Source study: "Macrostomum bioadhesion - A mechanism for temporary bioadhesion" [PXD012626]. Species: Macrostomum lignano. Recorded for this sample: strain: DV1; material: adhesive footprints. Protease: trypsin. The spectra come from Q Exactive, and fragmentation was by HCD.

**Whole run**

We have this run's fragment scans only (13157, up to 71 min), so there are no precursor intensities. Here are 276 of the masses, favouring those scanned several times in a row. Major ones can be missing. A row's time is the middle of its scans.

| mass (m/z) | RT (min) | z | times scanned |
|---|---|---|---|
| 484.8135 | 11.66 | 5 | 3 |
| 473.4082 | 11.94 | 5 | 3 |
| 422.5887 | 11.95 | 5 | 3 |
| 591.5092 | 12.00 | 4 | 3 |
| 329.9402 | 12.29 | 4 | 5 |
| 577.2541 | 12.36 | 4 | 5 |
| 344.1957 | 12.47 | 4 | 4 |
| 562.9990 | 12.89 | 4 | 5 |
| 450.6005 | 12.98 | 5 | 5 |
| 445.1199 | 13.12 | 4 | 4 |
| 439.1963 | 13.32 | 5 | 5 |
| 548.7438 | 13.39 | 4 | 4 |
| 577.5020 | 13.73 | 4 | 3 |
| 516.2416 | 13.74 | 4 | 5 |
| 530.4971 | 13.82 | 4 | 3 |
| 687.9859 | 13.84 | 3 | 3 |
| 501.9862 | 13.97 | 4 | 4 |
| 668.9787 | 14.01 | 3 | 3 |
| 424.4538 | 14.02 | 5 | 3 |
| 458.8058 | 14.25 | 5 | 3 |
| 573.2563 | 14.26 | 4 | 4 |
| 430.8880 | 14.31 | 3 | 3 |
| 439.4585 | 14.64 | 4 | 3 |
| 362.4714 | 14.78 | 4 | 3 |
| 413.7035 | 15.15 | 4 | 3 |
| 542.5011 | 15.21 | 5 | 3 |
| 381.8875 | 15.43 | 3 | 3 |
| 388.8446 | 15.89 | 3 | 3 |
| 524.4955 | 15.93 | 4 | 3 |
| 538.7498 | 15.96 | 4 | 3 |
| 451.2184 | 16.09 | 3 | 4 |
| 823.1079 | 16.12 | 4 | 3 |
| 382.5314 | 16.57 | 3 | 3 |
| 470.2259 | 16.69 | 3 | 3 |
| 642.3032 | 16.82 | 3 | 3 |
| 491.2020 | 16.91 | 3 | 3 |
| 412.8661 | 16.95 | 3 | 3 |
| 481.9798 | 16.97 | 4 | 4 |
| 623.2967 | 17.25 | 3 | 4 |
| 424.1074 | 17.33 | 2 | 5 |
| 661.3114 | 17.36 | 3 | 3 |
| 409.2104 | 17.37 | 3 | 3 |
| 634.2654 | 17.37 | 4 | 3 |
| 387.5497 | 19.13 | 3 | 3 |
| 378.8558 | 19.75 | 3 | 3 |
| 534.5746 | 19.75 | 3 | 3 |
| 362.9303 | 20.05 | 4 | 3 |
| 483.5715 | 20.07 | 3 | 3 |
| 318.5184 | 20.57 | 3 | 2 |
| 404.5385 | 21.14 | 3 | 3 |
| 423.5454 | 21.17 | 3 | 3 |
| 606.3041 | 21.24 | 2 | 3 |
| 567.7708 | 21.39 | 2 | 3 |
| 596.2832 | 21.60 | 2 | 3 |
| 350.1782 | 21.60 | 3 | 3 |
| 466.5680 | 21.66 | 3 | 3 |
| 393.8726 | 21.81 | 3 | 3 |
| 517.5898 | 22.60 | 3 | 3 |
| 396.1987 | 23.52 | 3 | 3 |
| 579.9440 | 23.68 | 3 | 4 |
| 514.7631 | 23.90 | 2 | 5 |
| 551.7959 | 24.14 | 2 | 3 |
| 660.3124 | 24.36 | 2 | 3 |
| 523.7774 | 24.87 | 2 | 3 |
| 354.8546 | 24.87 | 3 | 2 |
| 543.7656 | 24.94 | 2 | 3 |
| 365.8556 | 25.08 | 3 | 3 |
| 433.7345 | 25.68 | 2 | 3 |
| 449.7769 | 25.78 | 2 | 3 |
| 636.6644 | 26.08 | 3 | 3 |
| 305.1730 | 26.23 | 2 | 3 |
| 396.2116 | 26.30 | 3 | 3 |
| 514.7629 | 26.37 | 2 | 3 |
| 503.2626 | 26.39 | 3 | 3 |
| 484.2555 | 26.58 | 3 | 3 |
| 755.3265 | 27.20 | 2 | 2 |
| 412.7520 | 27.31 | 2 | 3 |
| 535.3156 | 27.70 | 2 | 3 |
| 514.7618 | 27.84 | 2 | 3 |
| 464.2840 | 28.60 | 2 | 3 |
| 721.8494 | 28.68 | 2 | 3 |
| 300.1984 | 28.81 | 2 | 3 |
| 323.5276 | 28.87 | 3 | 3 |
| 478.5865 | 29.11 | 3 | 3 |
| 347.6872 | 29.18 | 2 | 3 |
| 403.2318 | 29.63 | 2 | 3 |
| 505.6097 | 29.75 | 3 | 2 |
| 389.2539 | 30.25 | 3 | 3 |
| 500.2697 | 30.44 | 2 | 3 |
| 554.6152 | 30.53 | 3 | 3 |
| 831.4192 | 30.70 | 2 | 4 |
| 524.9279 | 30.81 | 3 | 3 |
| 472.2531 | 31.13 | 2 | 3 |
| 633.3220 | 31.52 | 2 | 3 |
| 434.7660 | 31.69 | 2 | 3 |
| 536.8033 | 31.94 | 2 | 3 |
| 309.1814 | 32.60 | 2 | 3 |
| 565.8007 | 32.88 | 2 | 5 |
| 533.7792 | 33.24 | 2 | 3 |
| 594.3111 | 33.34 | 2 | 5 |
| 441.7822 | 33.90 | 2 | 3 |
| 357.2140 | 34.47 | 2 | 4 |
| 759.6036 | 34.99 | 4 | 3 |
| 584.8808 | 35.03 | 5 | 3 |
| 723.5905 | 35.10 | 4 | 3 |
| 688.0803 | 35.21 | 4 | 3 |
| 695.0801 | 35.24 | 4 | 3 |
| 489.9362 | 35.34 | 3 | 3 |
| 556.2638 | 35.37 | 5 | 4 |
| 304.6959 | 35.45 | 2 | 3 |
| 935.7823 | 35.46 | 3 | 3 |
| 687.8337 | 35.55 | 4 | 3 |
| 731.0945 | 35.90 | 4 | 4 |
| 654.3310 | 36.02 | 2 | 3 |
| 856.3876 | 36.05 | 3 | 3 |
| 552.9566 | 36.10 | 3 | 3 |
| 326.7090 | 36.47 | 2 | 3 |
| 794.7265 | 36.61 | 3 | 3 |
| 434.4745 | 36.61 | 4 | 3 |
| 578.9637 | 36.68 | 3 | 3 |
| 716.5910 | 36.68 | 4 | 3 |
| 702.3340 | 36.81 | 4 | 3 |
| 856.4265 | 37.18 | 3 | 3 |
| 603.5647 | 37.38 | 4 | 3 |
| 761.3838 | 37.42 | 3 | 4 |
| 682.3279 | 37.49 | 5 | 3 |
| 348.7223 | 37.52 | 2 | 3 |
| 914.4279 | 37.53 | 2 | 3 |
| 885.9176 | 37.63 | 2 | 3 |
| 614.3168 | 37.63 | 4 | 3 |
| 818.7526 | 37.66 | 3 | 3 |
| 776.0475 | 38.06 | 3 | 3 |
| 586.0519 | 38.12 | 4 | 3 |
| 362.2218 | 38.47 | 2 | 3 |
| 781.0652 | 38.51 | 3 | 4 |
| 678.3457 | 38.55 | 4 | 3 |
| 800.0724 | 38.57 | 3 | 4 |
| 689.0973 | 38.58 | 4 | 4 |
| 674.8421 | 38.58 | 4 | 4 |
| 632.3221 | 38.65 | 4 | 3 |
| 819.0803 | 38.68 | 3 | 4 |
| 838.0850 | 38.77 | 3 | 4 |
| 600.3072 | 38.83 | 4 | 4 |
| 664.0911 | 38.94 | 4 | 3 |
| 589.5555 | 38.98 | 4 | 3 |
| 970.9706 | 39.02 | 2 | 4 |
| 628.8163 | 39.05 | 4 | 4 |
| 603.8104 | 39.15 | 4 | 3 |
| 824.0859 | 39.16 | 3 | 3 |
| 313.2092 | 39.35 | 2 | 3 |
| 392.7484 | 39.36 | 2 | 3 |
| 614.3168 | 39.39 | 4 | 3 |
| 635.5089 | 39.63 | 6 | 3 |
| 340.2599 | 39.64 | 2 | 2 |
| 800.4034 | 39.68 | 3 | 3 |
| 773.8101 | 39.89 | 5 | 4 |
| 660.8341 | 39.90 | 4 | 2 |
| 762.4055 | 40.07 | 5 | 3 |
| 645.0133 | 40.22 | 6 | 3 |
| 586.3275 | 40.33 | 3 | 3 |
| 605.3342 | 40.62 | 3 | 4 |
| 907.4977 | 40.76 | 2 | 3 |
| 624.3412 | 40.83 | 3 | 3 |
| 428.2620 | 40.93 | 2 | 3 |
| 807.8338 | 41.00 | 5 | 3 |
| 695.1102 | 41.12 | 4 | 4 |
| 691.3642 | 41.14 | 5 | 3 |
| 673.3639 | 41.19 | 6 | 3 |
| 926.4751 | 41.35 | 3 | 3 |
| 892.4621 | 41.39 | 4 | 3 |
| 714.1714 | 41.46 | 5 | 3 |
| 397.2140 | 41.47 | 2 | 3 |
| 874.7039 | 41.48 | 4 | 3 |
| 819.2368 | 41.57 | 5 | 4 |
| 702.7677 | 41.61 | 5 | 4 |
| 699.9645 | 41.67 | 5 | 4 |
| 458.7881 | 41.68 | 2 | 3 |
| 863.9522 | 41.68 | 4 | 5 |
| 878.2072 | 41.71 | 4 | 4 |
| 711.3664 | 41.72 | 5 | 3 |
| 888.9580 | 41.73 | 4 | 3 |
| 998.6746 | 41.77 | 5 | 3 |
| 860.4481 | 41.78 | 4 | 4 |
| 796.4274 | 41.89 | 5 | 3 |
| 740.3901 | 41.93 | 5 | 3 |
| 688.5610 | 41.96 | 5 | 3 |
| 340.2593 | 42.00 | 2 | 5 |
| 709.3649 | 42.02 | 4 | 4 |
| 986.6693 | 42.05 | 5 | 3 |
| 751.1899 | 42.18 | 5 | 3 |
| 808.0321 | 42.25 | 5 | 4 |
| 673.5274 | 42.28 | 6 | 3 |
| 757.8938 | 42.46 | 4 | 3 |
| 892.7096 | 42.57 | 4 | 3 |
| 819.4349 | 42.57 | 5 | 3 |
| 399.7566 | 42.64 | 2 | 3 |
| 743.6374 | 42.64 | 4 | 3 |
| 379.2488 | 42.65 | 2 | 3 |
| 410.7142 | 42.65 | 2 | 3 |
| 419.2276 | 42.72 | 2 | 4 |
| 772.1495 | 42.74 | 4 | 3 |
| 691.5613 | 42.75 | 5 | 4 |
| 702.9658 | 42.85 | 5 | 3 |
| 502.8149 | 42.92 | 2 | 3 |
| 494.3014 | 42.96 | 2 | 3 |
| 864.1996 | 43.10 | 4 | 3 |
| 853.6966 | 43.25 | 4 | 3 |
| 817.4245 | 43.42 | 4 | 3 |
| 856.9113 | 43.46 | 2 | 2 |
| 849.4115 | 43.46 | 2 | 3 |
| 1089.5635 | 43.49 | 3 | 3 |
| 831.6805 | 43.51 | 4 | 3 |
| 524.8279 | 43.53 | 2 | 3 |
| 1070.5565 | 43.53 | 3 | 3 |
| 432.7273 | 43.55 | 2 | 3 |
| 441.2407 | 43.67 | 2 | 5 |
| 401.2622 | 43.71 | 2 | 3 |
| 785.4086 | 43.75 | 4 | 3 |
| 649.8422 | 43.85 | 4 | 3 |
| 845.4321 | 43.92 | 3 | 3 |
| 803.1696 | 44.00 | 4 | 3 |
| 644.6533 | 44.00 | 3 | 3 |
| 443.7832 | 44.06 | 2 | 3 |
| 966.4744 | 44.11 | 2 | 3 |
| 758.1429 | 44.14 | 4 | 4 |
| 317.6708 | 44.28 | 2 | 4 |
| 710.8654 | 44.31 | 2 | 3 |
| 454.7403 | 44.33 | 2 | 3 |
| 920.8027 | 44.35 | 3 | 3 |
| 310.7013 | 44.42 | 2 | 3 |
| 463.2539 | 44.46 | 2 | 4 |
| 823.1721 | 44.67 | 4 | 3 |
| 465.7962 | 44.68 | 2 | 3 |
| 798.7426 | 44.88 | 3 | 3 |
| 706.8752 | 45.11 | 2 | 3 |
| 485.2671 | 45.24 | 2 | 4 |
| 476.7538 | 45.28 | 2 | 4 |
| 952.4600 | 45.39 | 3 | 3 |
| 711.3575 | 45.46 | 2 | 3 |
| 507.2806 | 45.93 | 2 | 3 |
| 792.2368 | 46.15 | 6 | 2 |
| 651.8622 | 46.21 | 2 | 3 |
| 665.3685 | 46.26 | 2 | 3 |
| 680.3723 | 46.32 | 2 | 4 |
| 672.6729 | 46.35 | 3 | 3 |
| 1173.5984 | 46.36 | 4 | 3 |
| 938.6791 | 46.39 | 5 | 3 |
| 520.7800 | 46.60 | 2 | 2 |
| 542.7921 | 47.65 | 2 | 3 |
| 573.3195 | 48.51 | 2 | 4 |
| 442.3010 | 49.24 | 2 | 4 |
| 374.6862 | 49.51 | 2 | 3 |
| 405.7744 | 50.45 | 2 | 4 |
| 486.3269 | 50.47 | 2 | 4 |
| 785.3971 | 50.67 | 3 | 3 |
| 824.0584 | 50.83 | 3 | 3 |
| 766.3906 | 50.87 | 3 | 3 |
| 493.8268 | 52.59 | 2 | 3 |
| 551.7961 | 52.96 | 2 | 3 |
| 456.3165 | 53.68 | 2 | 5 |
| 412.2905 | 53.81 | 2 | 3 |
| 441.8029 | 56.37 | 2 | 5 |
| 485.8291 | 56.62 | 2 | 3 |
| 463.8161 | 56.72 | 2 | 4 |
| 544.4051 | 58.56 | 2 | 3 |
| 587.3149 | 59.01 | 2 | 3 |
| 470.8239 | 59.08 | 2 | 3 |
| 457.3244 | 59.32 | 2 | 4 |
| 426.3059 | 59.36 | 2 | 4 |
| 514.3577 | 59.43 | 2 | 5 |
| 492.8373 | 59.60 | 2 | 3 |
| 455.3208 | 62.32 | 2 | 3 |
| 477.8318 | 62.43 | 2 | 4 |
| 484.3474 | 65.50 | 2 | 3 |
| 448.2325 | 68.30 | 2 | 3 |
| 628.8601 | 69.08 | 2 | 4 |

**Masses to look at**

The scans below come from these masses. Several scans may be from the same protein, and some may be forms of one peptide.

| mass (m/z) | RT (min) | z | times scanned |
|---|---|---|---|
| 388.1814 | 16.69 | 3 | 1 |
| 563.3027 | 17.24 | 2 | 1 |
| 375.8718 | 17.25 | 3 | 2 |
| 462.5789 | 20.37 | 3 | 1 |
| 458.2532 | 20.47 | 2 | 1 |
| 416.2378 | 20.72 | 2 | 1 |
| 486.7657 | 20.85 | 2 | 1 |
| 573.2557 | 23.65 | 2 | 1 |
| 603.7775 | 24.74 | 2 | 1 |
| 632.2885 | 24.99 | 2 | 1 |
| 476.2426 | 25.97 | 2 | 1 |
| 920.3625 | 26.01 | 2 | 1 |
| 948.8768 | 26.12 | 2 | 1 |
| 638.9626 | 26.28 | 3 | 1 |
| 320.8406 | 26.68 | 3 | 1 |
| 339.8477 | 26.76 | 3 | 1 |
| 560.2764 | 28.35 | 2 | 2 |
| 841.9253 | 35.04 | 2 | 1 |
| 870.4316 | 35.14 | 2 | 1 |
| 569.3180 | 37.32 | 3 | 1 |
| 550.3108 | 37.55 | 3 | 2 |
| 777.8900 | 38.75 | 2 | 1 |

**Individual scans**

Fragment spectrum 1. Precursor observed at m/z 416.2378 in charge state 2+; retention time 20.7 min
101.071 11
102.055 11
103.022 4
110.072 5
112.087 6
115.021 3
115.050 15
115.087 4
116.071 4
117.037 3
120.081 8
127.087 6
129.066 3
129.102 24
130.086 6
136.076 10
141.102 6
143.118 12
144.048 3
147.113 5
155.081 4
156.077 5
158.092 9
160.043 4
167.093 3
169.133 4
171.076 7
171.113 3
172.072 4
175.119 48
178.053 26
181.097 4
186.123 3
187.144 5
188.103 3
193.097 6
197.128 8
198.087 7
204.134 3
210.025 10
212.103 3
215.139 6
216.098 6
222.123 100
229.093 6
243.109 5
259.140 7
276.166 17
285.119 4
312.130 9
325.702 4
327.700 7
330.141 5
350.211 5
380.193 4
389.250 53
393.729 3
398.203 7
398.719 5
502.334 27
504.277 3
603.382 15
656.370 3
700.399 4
Top hit: GGNTIITR
Conf.: confident, 99%
Protein: VWFA domain-containing protein (BOX15_Mlig022224g1, A0A267GJ37)
Peak assignments:
112.087	immonium R-NH3
115.050	b2
158.092	y1-NH3
175.119	y1
229.093	b3
259.140	y2-NH3
276.166	y2
312.130	b4-H2O
330.141	b4
350.211	y6-H2O 2+
389.250	y3
502.334	y4
603.382	y5
700.399	y6-NH3

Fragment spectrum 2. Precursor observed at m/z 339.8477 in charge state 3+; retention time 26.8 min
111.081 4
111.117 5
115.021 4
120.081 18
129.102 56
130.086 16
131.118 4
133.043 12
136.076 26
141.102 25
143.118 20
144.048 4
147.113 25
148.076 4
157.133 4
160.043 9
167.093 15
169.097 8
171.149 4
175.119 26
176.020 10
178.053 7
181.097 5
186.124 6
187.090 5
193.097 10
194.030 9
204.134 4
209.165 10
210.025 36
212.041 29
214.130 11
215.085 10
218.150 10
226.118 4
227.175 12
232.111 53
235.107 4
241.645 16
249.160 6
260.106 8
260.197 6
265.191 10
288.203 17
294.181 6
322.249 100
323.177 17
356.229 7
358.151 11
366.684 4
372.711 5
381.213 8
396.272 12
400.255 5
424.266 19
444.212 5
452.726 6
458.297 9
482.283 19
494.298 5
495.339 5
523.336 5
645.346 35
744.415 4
Top hit: IC(+57.02)VYH(+57.02)LR
Conf.: probable, 90%
Protein: VWFA domain-containing protein (BOX15_Mlig022224g1, A0A267GJ37)
Peak assignments:
133.043	immonium C(cam)
136.076	immonium Y
175.119	y1
241.645	y3 2+
288.203	y2
323.177	y4 2+
372.711	y5 2+
444.212	y6-NH3 2+
452.726	y6 2+
482.283	y3
645.346	y4
744.415	y5

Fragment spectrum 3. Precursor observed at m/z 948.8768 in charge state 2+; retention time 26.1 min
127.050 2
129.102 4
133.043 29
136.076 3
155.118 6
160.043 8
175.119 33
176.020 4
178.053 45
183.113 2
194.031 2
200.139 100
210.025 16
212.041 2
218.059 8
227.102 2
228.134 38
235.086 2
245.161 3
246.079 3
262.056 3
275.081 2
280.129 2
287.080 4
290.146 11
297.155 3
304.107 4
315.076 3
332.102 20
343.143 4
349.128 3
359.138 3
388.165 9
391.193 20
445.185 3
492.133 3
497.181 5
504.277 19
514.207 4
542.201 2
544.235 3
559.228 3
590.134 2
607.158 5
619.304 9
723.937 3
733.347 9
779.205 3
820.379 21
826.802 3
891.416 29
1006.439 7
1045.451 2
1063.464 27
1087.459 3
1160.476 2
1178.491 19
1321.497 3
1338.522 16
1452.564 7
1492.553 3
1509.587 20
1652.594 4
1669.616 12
Top hit: (+57.02)-GLC(+57.02)GNC(+57.02)DGDASNDLTDR
Conf.: likely, 70%
Competing matches: something else (unlikely, 30%)
Protein: VWFA domain-containing protein (BOX15_Mlig022224g1, A0A267GJ37), if the peptide is right
Peak assignments:
133.043	immonium C(cam)
175.119	y1
200.139	a2
218.059	internal C(+57.02)G
228.134	b2
275.081	internal NC(+57.02)
290.146	y2
332.102	internal C(+57.02)GN
388.165	b3
391.193	y3
445.185	b4
492.133	internal C(+57.02)GNC(+57.02)
504.277	y4
542.201	b5-NH3
559.228	b5
619.304	y5
733.347	y6
820.379	y7
826.802	y15-NH3 2+
891.416	y8
1006.439	y9
1045.451	y10-H2O
1063.464	y10
1160.476	y11-H2O
1178.491	y11
1321.497	y12-NH3
1338.522	y12
1452.564	y13
1492.553	y14-NH3
1509.587	y14
1652.594	y15-NH3
1669.616	y15

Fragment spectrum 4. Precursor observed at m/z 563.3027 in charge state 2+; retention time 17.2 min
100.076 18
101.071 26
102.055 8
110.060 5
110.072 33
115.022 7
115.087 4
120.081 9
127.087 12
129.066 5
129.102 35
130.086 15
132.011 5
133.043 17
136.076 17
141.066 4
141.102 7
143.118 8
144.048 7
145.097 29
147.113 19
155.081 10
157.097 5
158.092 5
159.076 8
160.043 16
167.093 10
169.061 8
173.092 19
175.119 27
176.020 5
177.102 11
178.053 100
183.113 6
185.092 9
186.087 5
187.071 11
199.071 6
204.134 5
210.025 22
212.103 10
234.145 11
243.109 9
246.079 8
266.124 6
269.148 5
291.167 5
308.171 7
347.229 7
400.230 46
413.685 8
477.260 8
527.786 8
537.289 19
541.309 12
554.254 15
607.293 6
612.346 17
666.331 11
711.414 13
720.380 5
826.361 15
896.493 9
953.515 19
Top hit: ATGGQVAH(+57.02)LSK
Conf.: probable, 90%
Protein: VWFA domain-containing protein (BOX15_Mlig022224g1, A0A267GJ37)
Peak assignments:
101.071	immonium Q
110.072	immonium H
129.102	y1-H2O
130.086	y1-NH3
145.097	a2
147.113	y1
155.081	b2-H2O
173.092	b2
212.103	b3-H2O
234.145	y2
243.109	internal GGQ
347.229	y3
477.260	y9 2+
527.786	y10 2+
541.309	y4
612.346	y5
711.414	y6
896.493	y8
953.515	y9

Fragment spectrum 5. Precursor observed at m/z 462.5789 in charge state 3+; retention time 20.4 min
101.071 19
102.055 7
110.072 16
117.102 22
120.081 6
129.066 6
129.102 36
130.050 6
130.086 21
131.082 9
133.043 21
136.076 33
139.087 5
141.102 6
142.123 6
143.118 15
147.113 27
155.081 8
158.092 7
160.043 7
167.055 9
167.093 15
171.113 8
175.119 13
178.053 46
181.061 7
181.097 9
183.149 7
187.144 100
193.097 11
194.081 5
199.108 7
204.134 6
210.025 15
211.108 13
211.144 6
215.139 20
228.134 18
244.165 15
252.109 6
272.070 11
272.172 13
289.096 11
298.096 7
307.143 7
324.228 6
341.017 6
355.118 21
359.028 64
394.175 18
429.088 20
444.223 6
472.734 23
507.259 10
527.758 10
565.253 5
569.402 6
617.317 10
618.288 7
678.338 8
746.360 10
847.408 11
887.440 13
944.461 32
Top hit: TIVQPTEC(+57.02)K(+57.02)PR
Conf.: likely, 70%
Competing matches: something else (unlikely, 30%)
Protein: VWFA domain-containing protein (BOX15_Mlig022224g1, A0A267GJ37), if the peptide is right
Peak assignments:
101.071	immonium Q
102.055	immonium E
133.043	immonium C(cam)
158.092	y1-NH3
175.119	y1
187.144	a2
215.139	b2
272.172	y2
472.734	y7 2+
527.758	y8-H2O 2+
617.317	y4
746.360	y5
847.408	y6
944.461	y7

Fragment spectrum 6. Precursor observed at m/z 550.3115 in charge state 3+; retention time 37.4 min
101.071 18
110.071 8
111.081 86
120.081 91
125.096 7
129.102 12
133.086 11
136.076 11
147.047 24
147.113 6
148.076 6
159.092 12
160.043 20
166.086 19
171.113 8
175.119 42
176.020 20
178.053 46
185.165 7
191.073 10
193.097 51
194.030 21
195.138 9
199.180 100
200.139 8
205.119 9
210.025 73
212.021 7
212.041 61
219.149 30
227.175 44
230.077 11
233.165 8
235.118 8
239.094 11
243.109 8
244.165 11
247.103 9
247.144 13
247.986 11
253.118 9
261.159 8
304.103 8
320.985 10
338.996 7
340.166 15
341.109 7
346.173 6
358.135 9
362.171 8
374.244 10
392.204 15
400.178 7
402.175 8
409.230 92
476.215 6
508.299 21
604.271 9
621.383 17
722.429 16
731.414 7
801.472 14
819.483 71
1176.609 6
Top hit: LLFVDNQPTLVPHR
Conf.: confident, 99%
Protein: VWFA domain-containing protein (BOX15_Mlig022224g1, A0A267GJ37)
Peak assignments:
101.071	immonium Q
110.071	immonium H
120.081	immonium F
175.119	y1
199.180	a2
205.119	y3 2+
219.149	internal FV-CO
227.175	b2
230.077	internal DN
233.165	internal LF-CO
235.118	internal PH
243.109	internal NQ
247.144	internal FV
261.159	internal LF
358.135	internal DNQ
362.171	internal FVD
374.244	b3
392.204	y3-NH3
409.230	y3
476.215	internal FVDN
508.299	y4
621.383	y5
722.429	y6
801.472	y7-H2O
819.483	y7
1176.609	y10

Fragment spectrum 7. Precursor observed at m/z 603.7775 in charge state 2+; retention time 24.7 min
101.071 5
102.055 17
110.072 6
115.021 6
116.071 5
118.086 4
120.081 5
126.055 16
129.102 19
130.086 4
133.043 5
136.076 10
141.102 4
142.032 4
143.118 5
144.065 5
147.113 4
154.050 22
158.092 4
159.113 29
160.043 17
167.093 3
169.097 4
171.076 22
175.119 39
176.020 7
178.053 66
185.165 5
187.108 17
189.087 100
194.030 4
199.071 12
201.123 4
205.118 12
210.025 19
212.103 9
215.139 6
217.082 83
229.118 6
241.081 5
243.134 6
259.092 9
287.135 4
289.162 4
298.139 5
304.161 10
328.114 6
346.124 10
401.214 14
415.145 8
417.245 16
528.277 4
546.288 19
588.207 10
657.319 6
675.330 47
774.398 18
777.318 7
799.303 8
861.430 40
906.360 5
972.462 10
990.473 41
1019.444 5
Top hit: SEESVEEIER
Conf.: confident, 99%
Protein: VWFA domain-containing protein (BOX15_Mlig022224g1, A0A267GJ37)
Peak assignments:
102.055	immonium E
158.092	y1-NH3
159.113	internal SV-CO
169.097	internal SV-H2O
175.119	y1
187.108	internal SV
189.087	a2
199.071	b2-H2O
201.123	internal VE-CO
215.139	internal EI-CO
217.082	b2
229.118	internal VE
241.081	internal EE-H2O
243.134	internal EI
259.092	internal EE
287.135	y2-NH3
304.161	y2
328.114	b3-H2O
346.124	b3
415.145	b4-H2O
417.245	y3
528.277	y4-H2O
546.288	y4
657.319	y5-H2O
675.330	y5
774.398	y6
861.430	y7
972.462	y8-H2O
990.473	y8

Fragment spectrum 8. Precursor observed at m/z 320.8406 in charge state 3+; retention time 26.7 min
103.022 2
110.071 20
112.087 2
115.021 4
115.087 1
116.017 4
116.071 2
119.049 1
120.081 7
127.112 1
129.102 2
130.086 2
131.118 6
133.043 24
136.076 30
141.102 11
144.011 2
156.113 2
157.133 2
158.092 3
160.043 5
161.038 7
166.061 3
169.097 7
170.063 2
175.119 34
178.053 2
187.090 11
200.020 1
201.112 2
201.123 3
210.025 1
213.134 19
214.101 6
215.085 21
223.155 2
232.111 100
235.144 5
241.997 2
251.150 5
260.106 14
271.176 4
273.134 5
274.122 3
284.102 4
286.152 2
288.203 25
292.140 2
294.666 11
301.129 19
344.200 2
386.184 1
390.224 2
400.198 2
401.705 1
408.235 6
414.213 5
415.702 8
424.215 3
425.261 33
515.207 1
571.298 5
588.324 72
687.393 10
Relative to scan 2, the neutral mass is about 57.02 Da lighter. The peaks in common include that scan's y1 and y2. Shifted by that mass, divided by the ion's charge: that scan's y3 to 425.261, y3 2+ to 213.134, y4 to 588.324, y4 2+ to 294.666, y5 to 687.393.
Top hit: IC(+57.02)VYHLR
Conf.: confident, 99%
Protein: VWFA domain-containing protein (BOX15_Mlig022224g1, A0A267GJ37)
Peak assignments:
110.071	immonium H
112.087	immonium R-NH3
133.043	immonium C(cam)
136.076	immonium Y
158.092	y1-NH3
175.119	y1
213.134	y3 2+
223.155	internal HL-CO
232.111	internal C(+57.02)V-CO
251.150	internal HL
260.106	internal C(+57.02)V
271.176	y2-NH3
273.134	internal YH-CO
274.122	b2
286.152	y4-NH3 2+
288.203	y2
294.666	y4 2+
301.129	internal YH
344.200	y5 2+
400.198	internal VYH
408.235	y3-NH3
414.213	internal YHL
415.702	y6-NH3 2+
424.215	y6 2+
425.261	y3
571.298	y4-NH3
588.324	y4
687.393	y5

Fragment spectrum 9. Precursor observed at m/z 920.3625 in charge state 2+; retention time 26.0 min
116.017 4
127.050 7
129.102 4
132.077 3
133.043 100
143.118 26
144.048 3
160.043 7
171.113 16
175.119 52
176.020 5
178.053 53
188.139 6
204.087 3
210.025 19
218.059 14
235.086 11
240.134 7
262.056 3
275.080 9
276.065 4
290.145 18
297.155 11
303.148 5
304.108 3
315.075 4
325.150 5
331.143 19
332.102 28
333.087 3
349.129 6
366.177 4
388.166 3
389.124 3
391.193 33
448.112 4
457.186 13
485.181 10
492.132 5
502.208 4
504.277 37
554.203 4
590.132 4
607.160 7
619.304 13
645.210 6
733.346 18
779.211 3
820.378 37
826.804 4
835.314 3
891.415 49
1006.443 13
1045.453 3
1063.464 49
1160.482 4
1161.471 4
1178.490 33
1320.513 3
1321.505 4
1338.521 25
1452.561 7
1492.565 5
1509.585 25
Top hit: GLC(+57.02)GNC(+57.02)DGDASNDLTDR
Conf.: confident, 99%
Protein: VWFA domain-containing protein (BOX15_Mlig022224g1, A0A267GJ37)
Peak assignments:
133.043	immonium C(cam)
143.118	a2
171.113	b2
175.119	y1
218.059	internal C(+57.02)G
275.080	internal NC(+57.02)
276.065	internal C(+57.02)D
290.145	y2
303.148	a3
331.143	b3
332.102	internal C(+57.02)GN
333.087	internal C(+57.02)DG
388.166	b4
391.193	y3
448.112	internal C(+57.02)DGD
485.181	b5-NH3
492.132	internal C(+57.02)GNC(+57.02)
502.208	b5
504.277	y4
619.304	y5
645.210	b6-NH3
733.346	y6
820.378	y7
826.804	y15-NH3 2+
835.314	y15 2+
891.415	y8
1006.443	y9
1045.453	y10-H2O
1063.464	y10
1160.482	y11-H2O
1161.471	y11-NH3
1178.490	y11
1320.513	y12-H2O
1321.505	y12-NH3
1338.521	y12
1452.561	y13
1492.565	y14-NH3
1509.585	y14

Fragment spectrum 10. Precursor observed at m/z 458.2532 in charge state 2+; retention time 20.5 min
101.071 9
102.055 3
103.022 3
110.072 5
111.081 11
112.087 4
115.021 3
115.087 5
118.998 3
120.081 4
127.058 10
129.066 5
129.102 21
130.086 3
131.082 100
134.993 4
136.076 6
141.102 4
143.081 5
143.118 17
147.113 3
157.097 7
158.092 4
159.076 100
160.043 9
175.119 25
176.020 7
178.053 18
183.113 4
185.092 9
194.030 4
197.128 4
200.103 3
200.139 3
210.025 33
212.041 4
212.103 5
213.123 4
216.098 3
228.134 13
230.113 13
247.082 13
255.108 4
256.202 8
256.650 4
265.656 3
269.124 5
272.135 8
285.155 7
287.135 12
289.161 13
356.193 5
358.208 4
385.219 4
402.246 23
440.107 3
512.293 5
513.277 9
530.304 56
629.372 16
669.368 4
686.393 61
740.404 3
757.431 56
Top hit: SAAGVQINR
Conf.: confident, 99%
Protein: VWFA domain-containing protein (BOX15_Mlig022224g1, A0A267GJ37)
Peak assignments:
101.071	immonium Q
112.087	immonium R-NH3
115.087	internal AA-CO
129.066	internal AG
129.102	internal GV-CO
131.082	a2
143.081	internal AA
157.097	internal GV
158.092	y1-NH3
159.076	b2
175.119	y1
200.103	internal AAG
200.139	internal VQ-CO
212.103	b3-H2O
228.134	internal VQ
230.113	b3
265.656	y4 2+
269.124	b4-H2O
272.135	y2-NH3
285.155	internal GVQ
287.135	b4
289.161	y2
356.193	internal QIN
385.219	y3-NH3
402.246	y3
512.293	y4-H2O
513.277	y4-NH3
530.304	y4
629.372	y5
669.368	y6-NH3
686.393	y6
740.404	y7-NH3
757.431	y7

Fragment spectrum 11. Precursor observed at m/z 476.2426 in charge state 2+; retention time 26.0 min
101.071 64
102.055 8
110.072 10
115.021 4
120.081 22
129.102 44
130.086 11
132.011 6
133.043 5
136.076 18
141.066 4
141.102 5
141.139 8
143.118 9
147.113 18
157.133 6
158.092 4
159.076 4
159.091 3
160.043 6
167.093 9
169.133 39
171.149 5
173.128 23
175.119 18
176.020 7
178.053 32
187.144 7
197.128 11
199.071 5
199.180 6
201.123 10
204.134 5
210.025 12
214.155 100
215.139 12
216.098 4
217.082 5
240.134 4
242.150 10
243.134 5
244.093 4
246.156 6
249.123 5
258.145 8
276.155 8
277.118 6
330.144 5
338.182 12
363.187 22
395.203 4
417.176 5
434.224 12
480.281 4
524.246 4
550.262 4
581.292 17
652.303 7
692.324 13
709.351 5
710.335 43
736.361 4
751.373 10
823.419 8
Top hit: (+57.02)-AIEFASEK
Conf.: probable, 85%
Competing matches: something else (unlikely, 15%)
Protein: VWFA domain-containing protein (BOX15_Mlig022224g1, A0A267GJ37)
Peak assignments:
101.071	a1
102.055	immonium E
120.081	immonium F
129.102	y1-H2O
130.086	y1-NH3
141.066	internal AS-H2O
147.113	y1
159.076	internal AS
199.071	internal SE-H2O
214.155	a2
215.139	internal IE-CO
217.082	internal SE
242.150	b2
243.134	internal IE
249.123	internal EF-CO
258.145	y2-H2O
276.155	y2
277.118	internal EF
363.187	y3
434.224	y4
581.292	y5
692.324	y6-H2O
710.335	y6
823.419	y7

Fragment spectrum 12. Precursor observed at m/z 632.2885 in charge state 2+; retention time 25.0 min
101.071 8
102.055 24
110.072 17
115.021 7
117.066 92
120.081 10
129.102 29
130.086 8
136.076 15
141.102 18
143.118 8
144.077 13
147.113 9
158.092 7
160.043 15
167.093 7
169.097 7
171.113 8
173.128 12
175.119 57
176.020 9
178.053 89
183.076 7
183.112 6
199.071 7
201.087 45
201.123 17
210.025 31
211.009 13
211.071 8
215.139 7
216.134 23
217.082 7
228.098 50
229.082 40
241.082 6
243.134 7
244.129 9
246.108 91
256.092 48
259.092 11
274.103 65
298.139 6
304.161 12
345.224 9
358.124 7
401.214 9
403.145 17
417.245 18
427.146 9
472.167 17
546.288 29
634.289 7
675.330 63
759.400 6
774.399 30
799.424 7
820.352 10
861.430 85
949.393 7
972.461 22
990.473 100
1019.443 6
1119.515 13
Against scan 7, the neutral mass is about 57.02 Da heavier. Recurring here: that scan's y1, y2, y3, y4, y5, y6, y7 and y8. Moved by the same mass: that scan's b2 to 274.103, b3 to 403.145.
Top hit: (+57.02)-SEESVEEIER
Conf.: probable, 85%
Competing matches: something else (unlikely, 15%)
Protein: VWFA domain-containing protein (BOX15_Mlig022224g1, A0A267GJ37)
Peak assignments:
102.055	immonium E
117.066	a1
158.092	y1-NH3
175.119	y1
199.071	internal ES-H2O
215.139	internal EI-CO
217.082	internal ES
241.082	internal EE-H2O
243.134	internal EI
246.108	a2
256.092	b2-H2O
259.092	internal EE
274.103	b2
304.161	y2
403.145	b3
417.245	y3
472.167	b4-H2O
546.288	y4
675.330	y5
774.399	y6
861.430	y7
972.461	y8-H2O
990.473	y8
1119.515	y9

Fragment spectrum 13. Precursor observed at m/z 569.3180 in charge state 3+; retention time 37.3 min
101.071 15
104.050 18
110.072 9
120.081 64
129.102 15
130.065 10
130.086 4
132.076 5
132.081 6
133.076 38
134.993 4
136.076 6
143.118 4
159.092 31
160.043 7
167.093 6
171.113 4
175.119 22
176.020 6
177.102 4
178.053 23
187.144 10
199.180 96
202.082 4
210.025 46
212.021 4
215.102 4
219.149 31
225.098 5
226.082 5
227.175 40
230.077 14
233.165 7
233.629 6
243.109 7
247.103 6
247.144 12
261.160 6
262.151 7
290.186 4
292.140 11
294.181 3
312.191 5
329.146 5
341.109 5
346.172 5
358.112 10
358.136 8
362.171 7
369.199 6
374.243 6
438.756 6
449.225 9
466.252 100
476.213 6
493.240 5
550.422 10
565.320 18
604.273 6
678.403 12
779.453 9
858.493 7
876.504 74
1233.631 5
Relative to scan 6, the neutral mass is about 57.02 Da heavier. Shared peaks include that scan's b2, b3 and y1. Shifted by that mass, divided by the ion's charge: that scan's y3 to 466.252, y3 2+ to 233.629, y4 to 565.320, y5 to 678.403, y6 to 779.453.
Top hit: LLFVDNQPTLVPH(+57.02)R
Conf.: probable, 90%
Protein: VWFA domain-containing protein (BOX15_Mlig022224g1, A0A267GJ37)
Peak assignments:
101.071	immonium Q
110.072	immonium H
120.081	immonium F
175.119	y1
199.180	a2
202.082	internal DN-CO
215.102	internal VD
219.149	internal FV-CO
227.175	b2
230.077	internal DN
233.165	internal LF-CO
233.629	y3 2+
243.109	internal NQ
247.144	internal FV
261.160	internal LF
292.140	internal PH(+57.02)
294.181	internal PTL-H2O
312.191	internal PTL
329.146	internal VDN
358.136	internal DNQ
362.171	internal FVD
369.199	y2
374.243	b3
438.756	y7 2+
449.225	y3-NH3
466.252	y3
476.213	internal FVDN
565.320	y4
678.403	y5
779.453	y6
858.493	y7-H2O
876.504	y7
1233.631	y10

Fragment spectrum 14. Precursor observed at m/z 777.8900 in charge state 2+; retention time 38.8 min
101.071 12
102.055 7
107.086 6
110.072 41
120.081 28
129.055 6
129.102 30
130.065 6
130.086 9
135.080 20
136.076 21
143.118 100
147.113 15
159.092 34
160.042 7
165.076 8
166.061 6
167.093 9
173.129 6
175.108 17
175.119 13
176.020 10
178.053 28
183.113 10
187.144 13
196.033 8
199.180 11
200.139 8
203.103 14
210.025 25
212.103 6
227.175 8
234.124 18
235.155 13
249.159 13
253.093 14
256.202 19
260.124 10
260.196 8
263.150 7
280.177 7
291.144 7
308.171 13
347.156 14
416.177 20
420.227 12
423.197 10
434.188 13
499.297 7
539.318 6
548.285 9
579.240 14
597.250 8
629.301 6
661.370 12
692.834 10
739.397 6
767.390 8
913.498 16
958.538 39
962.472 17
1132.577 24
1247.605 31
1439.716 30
Top hit: (+57.02)-LHDGLGYIFYSGR
Conf.: likely, 75%
Competing matches: LH(+57.02)DGLGYIFYSGR (unlikely, 10%); something else (unlikely, 15%)
These differ only in where the modification sits.
Protein: VWFA domain-containing protein (BOX15_Mlig022224g1, A0A267GJ37)
Peak assignments, assuming the first:
110.072	immonium H
120.081	immonium F
136.076	immonium Y
143.118	a1
175.119	y1
280.177	a2
308.171	b2
423.197	b3
629.301	y5
692.834	y12 2+
962.472	y8
1132.577	y10
1247.605	y11

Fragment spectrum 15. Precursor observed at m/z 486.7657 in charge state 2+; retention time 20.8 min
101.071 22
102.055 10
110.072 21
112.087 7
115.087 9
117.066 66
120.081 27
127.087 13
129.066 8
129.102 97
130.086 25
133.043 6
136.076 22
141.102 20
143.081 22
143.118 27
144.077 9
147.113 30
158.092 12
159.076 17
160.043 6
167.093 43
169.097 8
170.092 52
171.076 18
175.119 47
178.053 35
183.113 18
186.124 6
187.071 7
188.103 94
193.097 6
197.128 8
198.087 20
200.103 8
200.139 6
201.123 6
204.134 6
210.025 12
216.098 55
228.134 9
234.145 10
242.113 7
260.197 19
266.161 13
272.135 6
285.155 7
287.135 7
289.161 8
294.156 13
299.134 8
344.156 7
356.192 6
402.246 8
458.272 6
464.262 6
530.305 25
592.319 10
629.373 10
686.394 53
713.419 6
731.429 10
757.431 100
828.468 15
Compared with scan 10, the neutral mass is about 57.02 Da heavier. Shared peaks include that scan's y1, y2, y3, y4, y5, y6 and y7. Shifted by that mass: scan 10's b2 to 216.098, b3 to 287.135, b4 to 344.156.
Top hit: (+57.02)-SAAGVQINR
Conf.: probable, 85%
Competing matches: something else (unlikely, 15%)
Protein: VWFA domain-containing protein (BOX15_Mlig022224g1, A0A267GJ37)
Peak assignments:
101.071	immonium Q
112.087	immonium R-NH3
115.087	internal AA-CO
117.066	a1
129.066	internal AG
143.081	internal AA
158.092	y1-NH3
175.119	y1
188.103	a2
198.087	b2-H2O
200.103	internal AAG
200.139	internal VQ-CO
216.098	b2
228.134	internal VQ
272.135	y2-NH3
285.155	internal GVQ
287.135	b3
289.161	y2
344.156	b4
356.192	internal QIN
402.246	y3
530.305	y4
629.373	y5
686.394	y6
757.431	y7
828.468	y8

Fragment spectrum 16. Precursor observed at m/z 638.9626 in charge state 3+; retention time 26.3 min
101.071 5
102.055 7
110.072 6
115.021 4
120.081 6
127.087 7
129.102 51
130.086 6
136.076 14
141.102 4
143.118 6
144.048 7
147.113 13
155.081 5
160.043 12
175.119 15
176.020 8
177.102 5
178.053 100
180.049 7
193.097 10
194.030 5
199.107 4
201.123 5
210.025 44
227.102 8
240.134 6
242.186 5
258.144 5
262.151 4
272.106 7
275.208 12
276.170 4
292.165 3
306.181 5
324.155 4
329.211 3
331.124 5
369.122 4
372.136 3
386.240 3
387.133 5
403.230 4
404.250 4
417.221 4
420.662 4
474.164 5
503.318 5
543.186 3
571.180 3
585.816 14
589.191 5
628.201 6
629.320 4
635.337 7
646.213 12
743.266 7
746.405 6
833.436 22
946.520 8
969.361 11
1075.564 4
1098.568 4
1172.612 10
Top hit: C(+39.99)KDSDGPPEISNEVEKK
Conf.: likely, 75%
Competing matches: something else (unlikely, 25%)
Protein: VWFA domain-containing protein (BOX15_Mlig022224g1, A0A267GJ37), if the peptide is right
Peak assignments:
102.055	immonium E
129.102	y1-H2O
130.086	y1-NH3
147.113	y1
272.106	b2
275.208	y2
324.155	internal PPE
331.124	internal SNE
369.122	b3-H2O
372.136	b7 2+
386.240	y3-H2O
387.133	b3
404.250	y3
417.221	y7 2+
420.662	b8 2+
474.164	b4
503.318	y4
571.180	b5-H2O
589.191	b5
628.201	b6-H2O
635.337	y11 2+
646.213	b6
743.266	b7
746.405	y6
833.436	y7
946.520	y8
969.361	b9
1075.564	y9
1172.612	y10

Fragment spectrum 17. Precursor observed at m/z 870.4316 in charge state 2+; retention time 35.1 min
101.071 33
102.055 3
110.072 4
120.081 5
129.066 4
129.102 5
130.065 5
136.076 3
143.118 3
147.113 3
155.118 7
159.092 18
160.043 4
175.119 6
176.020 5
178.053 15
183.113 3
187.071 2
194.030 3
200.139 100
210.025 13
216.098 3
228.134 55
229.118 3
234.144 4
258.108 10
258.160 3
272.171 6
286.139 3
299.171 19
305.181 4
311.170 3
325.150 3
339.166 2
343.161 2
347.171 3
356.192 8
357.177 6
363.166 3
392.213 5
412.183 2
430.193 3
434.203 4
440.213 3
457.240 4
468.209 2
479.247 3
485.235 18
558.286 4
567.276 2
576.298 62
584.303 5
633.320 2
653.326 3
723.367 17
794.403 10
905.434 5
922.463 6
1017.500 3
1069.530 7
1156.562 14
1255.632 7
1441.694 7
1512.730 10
Top hit: (+57.02)-AVAGEVSFQAFPSSASK
Conf.: likely, 80%
Competing matches: something else (unlikely, 20%)
Protein: VWFA domain-containing protein (BOX15_Mlig022224g1, A0A267GJ37), if the peptide is right
Peak assignments:
101.071	a1
102.055	immonium E
120.081	immonium F
129.066	b1
129.102	y1-H2O
147.113	y1
187.071	internal GE
200.139	a2
228.134	b2
229.118	internal EV
234.144	y2
258.108	internal AGE
286.139	internal GEV
299.171	b3
305.181	y3
343.161	internal PSSA
347.171	internal FQA
356.192	b4
357.177	internal VAGE
363.166	internal SFQ
392.213	y4
430.193	internal PSSAS
434.203	internal SFQA
457.240	a5
479.247	y5
485.235	b5
558.286	y6-H2O
576.298	y6
584.303	b6
653.326	b7-H2O
723.367	y7
794.403	y8
905.434	y9-NH3
922.463	y9
1017.500	b10
1069.530	y10
1156.562	y11
1255.632	y12
1441.694	y14
1512.730	y15

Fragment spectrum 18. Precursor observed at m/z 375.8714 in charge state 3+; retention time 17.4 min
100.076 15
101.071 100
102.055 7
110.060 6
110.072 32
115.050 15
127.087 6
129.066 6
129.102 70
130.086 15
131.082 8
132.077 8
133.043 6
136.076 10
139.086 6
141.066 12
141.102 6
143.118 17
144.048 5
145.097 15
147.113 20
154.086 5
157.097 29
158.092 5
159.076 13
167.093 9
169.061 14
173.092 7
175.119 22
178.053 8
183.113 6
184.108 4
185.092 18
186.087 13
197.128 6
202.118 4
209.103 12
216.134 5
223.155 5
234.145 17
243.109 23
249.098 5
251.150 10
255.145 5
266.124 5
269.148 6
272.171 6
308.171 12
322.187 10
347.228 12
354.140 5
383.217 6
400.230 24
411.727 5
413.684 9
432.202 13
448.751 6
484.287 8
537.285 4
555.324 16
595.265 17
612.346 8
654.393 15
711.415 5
The same neutral mass as scan 4, in a different charge state and at about the same time. A modification may sit on another residue here, which would move the fragments between the two sites. Shared peaks include that scan's y1, y2 and y3.
Top hit: (+57.02)-ATGGQVAHLSK
Conf.: likely, 65%
Competing matches: something else (unlikely, 35%)
Protein: VWFA domain-containing protein (BOX15_Mlig022224g1, A0A267GJ37), if the peptide is right
Peak assignments:
101.071	a1
110.072	immonium H
129.066	b1
129.102	y1-H2O
130.086	y1-NH3
147.113	y1
202.118	a2
216.134	y2-H2O
234.145	y2
243.109	internal GGQ
308.171	internal VAH
322.187	internal AHL
347.228	y3
383.217	y7-NH3 2+
411.727	y8-NH3 2+
448.751	y9 2+
484.287	y4
555.324	y5
654.393	y6

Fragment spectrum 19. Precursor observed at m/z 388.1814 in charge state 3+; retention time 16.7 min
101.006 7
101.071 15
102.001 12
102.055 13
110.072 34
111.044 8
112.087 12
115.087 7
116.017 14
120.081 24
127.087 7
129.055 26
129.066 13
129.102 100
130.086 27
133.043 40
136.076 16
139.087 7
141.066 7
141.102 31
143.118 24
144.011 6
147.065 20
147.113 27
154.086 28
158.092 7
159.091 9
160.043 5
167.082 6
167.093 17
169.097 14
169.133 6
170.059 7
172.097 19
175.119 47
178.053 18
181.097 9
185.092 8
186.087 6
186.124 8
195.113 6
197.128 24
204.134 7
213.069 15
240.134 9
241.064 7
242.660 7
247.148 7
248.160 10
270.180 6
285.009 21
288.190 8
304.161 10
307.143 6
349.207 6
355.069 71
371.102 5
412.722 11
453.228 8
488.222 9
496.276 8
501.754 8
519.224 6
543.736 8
Top hit: C(+57.02)PANSHFTTK
Conf.: confident, 99%
Protein: VWFA domain-containing protein (BOX15_Mlig022224g1, A0A267GJ37)
Peak assignments:
110.072	immonium H
120.081	immonium F
129.102	y1-H2O
130.086	y1-NH3
133.043	a1
147.113	y1
248.160	y2
349.207	y3
453.228	y8 2+
496.276	y4
501.754	y9 2+

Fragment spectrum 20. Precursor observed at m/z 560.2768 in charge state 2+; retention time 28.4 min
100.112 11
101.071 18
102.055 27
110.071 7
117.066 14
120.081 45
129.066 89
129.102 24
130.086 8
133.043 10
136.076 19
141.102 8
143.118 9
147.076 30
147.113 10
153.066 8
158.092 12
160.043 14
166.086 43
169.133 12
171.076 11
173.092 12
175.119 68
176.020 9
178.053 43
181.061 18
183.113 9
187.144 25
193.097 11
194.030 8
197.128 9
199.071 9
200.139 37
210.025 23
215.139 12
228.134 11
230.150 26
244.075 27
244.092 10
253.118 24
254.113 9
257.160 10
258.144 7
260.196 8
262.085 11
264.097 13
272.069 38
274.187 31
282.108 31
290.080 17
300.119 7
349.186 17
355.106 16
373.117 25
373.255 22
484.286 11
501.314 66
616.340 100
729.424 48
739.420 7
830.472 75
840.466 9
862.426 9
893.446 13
Top hit: EC(+57.02)TLDQVVR
Conf.: confident, 99%
Protein: VWFA domain-containing protein (BOX15_Mlig022224g1, A0A267GJ37)
Peak assignments:
101.071	immonium Q
102.055	a1
133.043	immonium C(cam)
158.092	y1-NH3
175.119	y1
257.160	y2-NH3
262.085	a2
272.069	b2-H2O
274.187	y2
290.080	b2
373.117	b3-H2O
373.255	y3
484.286	y4-NH3
501.314	y4
616.340	y5
729.424	y6
830.472	y7

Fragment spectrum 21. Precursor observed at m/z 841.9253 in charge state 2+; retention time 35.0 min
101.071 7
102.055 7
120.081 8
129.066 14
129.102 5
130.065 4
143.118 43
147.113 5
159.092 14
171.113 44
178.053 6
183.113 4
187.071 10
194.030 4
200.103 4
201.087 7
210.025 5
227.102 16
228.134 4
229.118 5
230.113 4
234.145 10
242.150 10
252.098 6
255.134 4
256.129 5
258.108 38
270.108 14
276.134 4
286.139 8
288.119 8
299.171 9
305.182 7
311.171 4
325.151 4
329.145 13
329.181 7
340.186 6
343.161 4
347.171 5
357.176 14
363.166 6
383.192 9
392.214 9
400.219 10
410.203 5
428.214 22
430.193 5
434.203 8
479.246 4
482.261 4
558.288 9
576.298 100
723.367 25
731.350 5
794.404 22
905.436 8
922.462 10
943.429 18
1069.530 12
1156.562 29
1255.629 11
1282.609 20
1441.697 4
Top hit: AVAGEVSFQAFPSSASK
Conf.: confident, 99%
Protein: VWFA domain-containing protein (BOX15_Mlig022224g1, A0A267GJ37)
Peak assignments:
101.071	immonium Q
102.055	immonium E
120.081	immonium F
129.066	internal AG
129.102	y1-H2O
143.118	a2
147.113	y1
171.113	b2
187.071	internal GE
200.103	internal QA
228.134	internal VAG
229.118	internal EV
234.145	y2
242.150	b3
258.108	internal AGE
276.134	internal FQ
286.139	internal GEV
299.171	b4
305.182	y3
343.161	internal PSSA
347.171	internal FQA
357.176	internal VAGE
363.166	internal SFQ
392.214	y4
400.219	a5
410.203	b5-H2O
428.214	b5
430.193	internal PSSAS
434.203	internal SFQA
479.246	y5
558.288	y6-H2O
576.298	y6
723.367	y7
794.404	y8
905.436	y9-NH3
922.462	y9
1069.530	y10
1156.562	y11
1255.629	y12
1441.697	y14

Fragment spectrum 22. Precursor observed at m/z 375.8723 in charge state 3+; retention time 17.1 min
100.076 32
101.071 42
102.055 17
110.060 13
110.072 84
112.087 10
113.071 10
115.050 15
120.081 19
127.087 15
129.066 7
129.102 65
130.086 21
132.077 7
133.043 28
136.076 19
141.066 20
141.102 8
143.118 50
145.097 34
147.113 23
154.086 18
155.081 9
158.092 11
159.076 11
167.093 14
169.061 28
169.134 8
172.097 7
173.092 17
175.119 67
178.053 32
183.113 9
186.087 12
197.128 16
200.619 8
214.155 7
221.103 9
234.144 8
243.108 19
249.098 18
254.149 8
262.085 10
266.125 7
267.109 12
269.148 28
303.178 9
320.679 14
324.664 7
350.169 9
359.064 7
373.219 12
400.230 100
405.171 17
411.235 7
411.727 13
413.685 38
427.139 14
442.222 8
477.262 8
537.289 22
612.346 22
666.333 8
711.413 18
The same neutral mass as scan 4, at another charge and at about the same time. Recurring here: scan 4's b2, y1, y2, y5, y6 and y9 2+.
Top hit: ATGGQVAH(+57.02)LSK
Conf.: likely, 70%
Competing matches: something else (unlikely, 30%)
Protein: VWFA domain-containing protein (BOX15_Mlig022224g1, A0A267GJ37), if the peptide is right
Peak assignments:
101.071	immonium Q
110.072	immonium H
129.102	y1-H2O
130.086	y1-NH3
145.097	a2
147.113	y1
155.081	b2-H2O
173.092	b2
234.144	y2
243.108	internal GGQ
411.235	y7-H2O 2+
411.727	y7-NH3 2+
477.262	y9 2+
612.346	y5
711.413	y6

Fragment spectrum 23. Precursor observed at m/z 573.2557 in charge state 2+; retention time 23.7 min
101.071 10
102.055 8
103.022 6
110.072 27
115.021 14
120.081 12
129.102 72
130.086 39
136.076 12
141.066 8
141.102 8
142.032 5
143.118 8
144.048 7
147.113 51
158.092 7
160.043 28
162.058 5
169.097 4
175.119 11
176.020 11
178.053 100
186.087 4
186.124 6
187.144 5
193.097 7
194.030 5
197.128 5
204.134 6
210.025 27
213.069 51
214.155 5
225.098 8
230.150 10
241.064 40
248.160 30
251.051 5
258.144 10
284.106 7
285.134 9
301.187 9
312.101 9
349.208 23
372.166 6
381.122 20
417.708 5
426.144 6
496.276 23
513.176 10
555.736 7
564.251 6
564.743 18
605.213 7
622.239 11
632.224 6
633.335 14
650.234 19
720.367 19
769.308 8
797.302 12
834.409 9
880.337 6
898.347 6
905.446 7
Compared with scan 19, the neutral mass is about 17.03 Da lighter. Recurring here: scan 19's y1, y2, y3 and y4.
Top hit: C(+39.99)PANSHFTTK
Conf.: likely, 75%
Competing matches: something else (unlikely, 25%)
Protein: VWFA domain-containing protein (BOX15_Mlig022224g1, A0A267GJ37), if the peptide is right
Peak assignments:
110.072	immonium H
120.081	immonium F
129.102	y1-H2O
130.086	y1-NH3
141.102	internal PA-CO
147.113	y1
158.092	internal AN-CO
169.097	internal PA
186.087	internal AN
213.069	a2
225.098	internal SH
230.150	y2-H2O
241.064	b2
248.160	y2
284.106	a3
285.134	internal HF
312.101	b3
349.208	y3
372.166	internal SHF
417.708	y7 2+
426.144	b4
496.276	y4
513.176	b5
564.251	precursor-H2O 2+
564.743	precursor-NH3 2+
622.239	a6
632.224	b6-H2O
633.335	y5
650.234	b6
720.367	y6
769.308	a7
797.302	b7
834.409	y7
880.337	b8-H2O
898.347	b8
905.446	y8

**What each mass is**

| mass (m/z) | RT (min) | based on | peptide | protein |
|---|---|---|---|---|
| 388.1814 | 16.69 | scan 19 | C(+57.02)PANSHFTTK | VWFA domain-containing protein (A0A267GJ37) |
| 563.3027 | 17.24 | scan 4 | ATGGQVAH(+57.02)LSK | VWFA domain-containing protein (A0A267GJ37) |
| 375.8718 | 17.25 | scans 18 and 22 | ATGGQVAH(+57.02)LSK (uncertain) | VWFA domain-containing protein (A0A267GJ37), if the peptide is right |
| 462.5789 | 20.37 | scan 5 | TIVQPTEC(+57.02)K(+57.02)PR (uncertain) | VWFA domain-containing protein (A0A267GJ37), if the peptide is right |
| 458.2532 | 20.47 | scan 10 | SAAGVQINR | VWFA domain-containing protein (A0A267GJ37) |
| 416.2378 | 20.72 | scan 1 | GGNTIITR | VWFA domain-containing protein (A0A267GJ37) |
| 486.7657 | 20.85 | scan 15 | (+57.02)-SAAGVQINR | VWFA domain-containing protein (A0A267GJ37) |
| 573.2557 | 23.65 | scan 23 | C(+39.99)PANSHFTTK (uncertain) | VWFA domain-containing protein (A0A267GJ37), if the peptide is right |
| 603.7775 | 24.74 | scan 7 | SEESVEEIER | VWFA domain-containing protein (A0A267GJ37) |
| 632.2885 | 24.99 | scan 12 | (+57.02)-SEESVEEIER | VWFA domain-containing protein (A0A267GJ37) |
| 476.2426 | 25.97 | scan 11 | (+57.02)-AIEFASEK | VWFA domain-containing protein (A0A267GJ37) |
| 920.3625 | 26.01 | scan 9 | GLC(+57.02)GNC(+57.02)DGDASNDLTDR | VWFA domain-containing protein (A0A267GJ37) |
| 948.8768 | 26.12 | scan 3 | (+57.02)-GLC(+57.02)GNC(+57.02)DGDASNDLTDR (uncertain) | VWFA domain-containing protein (A0A267GJ37), if the peptide is right |
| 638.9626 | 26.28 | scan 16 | C(+39.99)KDSDGPPEISNEVEKK (uncertain) | VWFA domain-containing protein (A0A267GJ37), if the peptide is right |
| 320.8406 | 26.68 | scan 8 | IC(+57.02)VYHLR | VWFA domain-containing protein (A0A267GJ37) |
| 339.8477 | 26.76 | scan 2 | IC(+57.02)VYH(+57.02)LR | VWFA domain-containing protein (A0A267GJ37) |
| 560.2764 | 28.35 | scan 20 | EC(+57.02)TLDQVVR | VWFA domain-containing protein (A0A267GJ37) |
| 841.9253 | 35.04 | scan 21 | AVAGEVSFQAFPSSASK | VWFA domain-containing protein (A0A267GJ37) |
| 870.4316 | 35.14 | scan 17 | (+57.02)-AVAGEVSFQAFPSSASK (uncertain) | VWFA domain-containing protein (A0A267GJ37), if the peptide is right |
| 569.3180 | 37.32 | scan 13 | LLFVDNQPTLVPH(+57.02)R | VWFA domain-containing protein (A0A267GJ37) |
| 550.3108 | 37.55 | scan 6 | LLFVDNQPTLVPHR | VWFA domain-containing protein (A0A267GJ37) |
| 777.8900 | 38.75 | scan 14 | (+57.02)-LHDGLGYIFYSGR (site uncertain) | VWFA domain-containing protein (A0A267GJ37) |

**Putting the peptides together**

- Scans 1, 2, 4, 6, 7, 8, 9, 10, 11, 12, 13, 14, 15, 19, 20 and 21: 12 peptides of VWFA domain-containing protein (BOX15_Mlig022224g1, A0A267GJ37). These scans cover residues 454-464, 477-493, 810-844, 855-863, 872-888, 914-923, 1024-1033, 1197-1205, 1275-1282 and 1328-1334 of its 4112 residues. Scans 3, 5, 16, 17, 18, 22 and 23 may belong here too.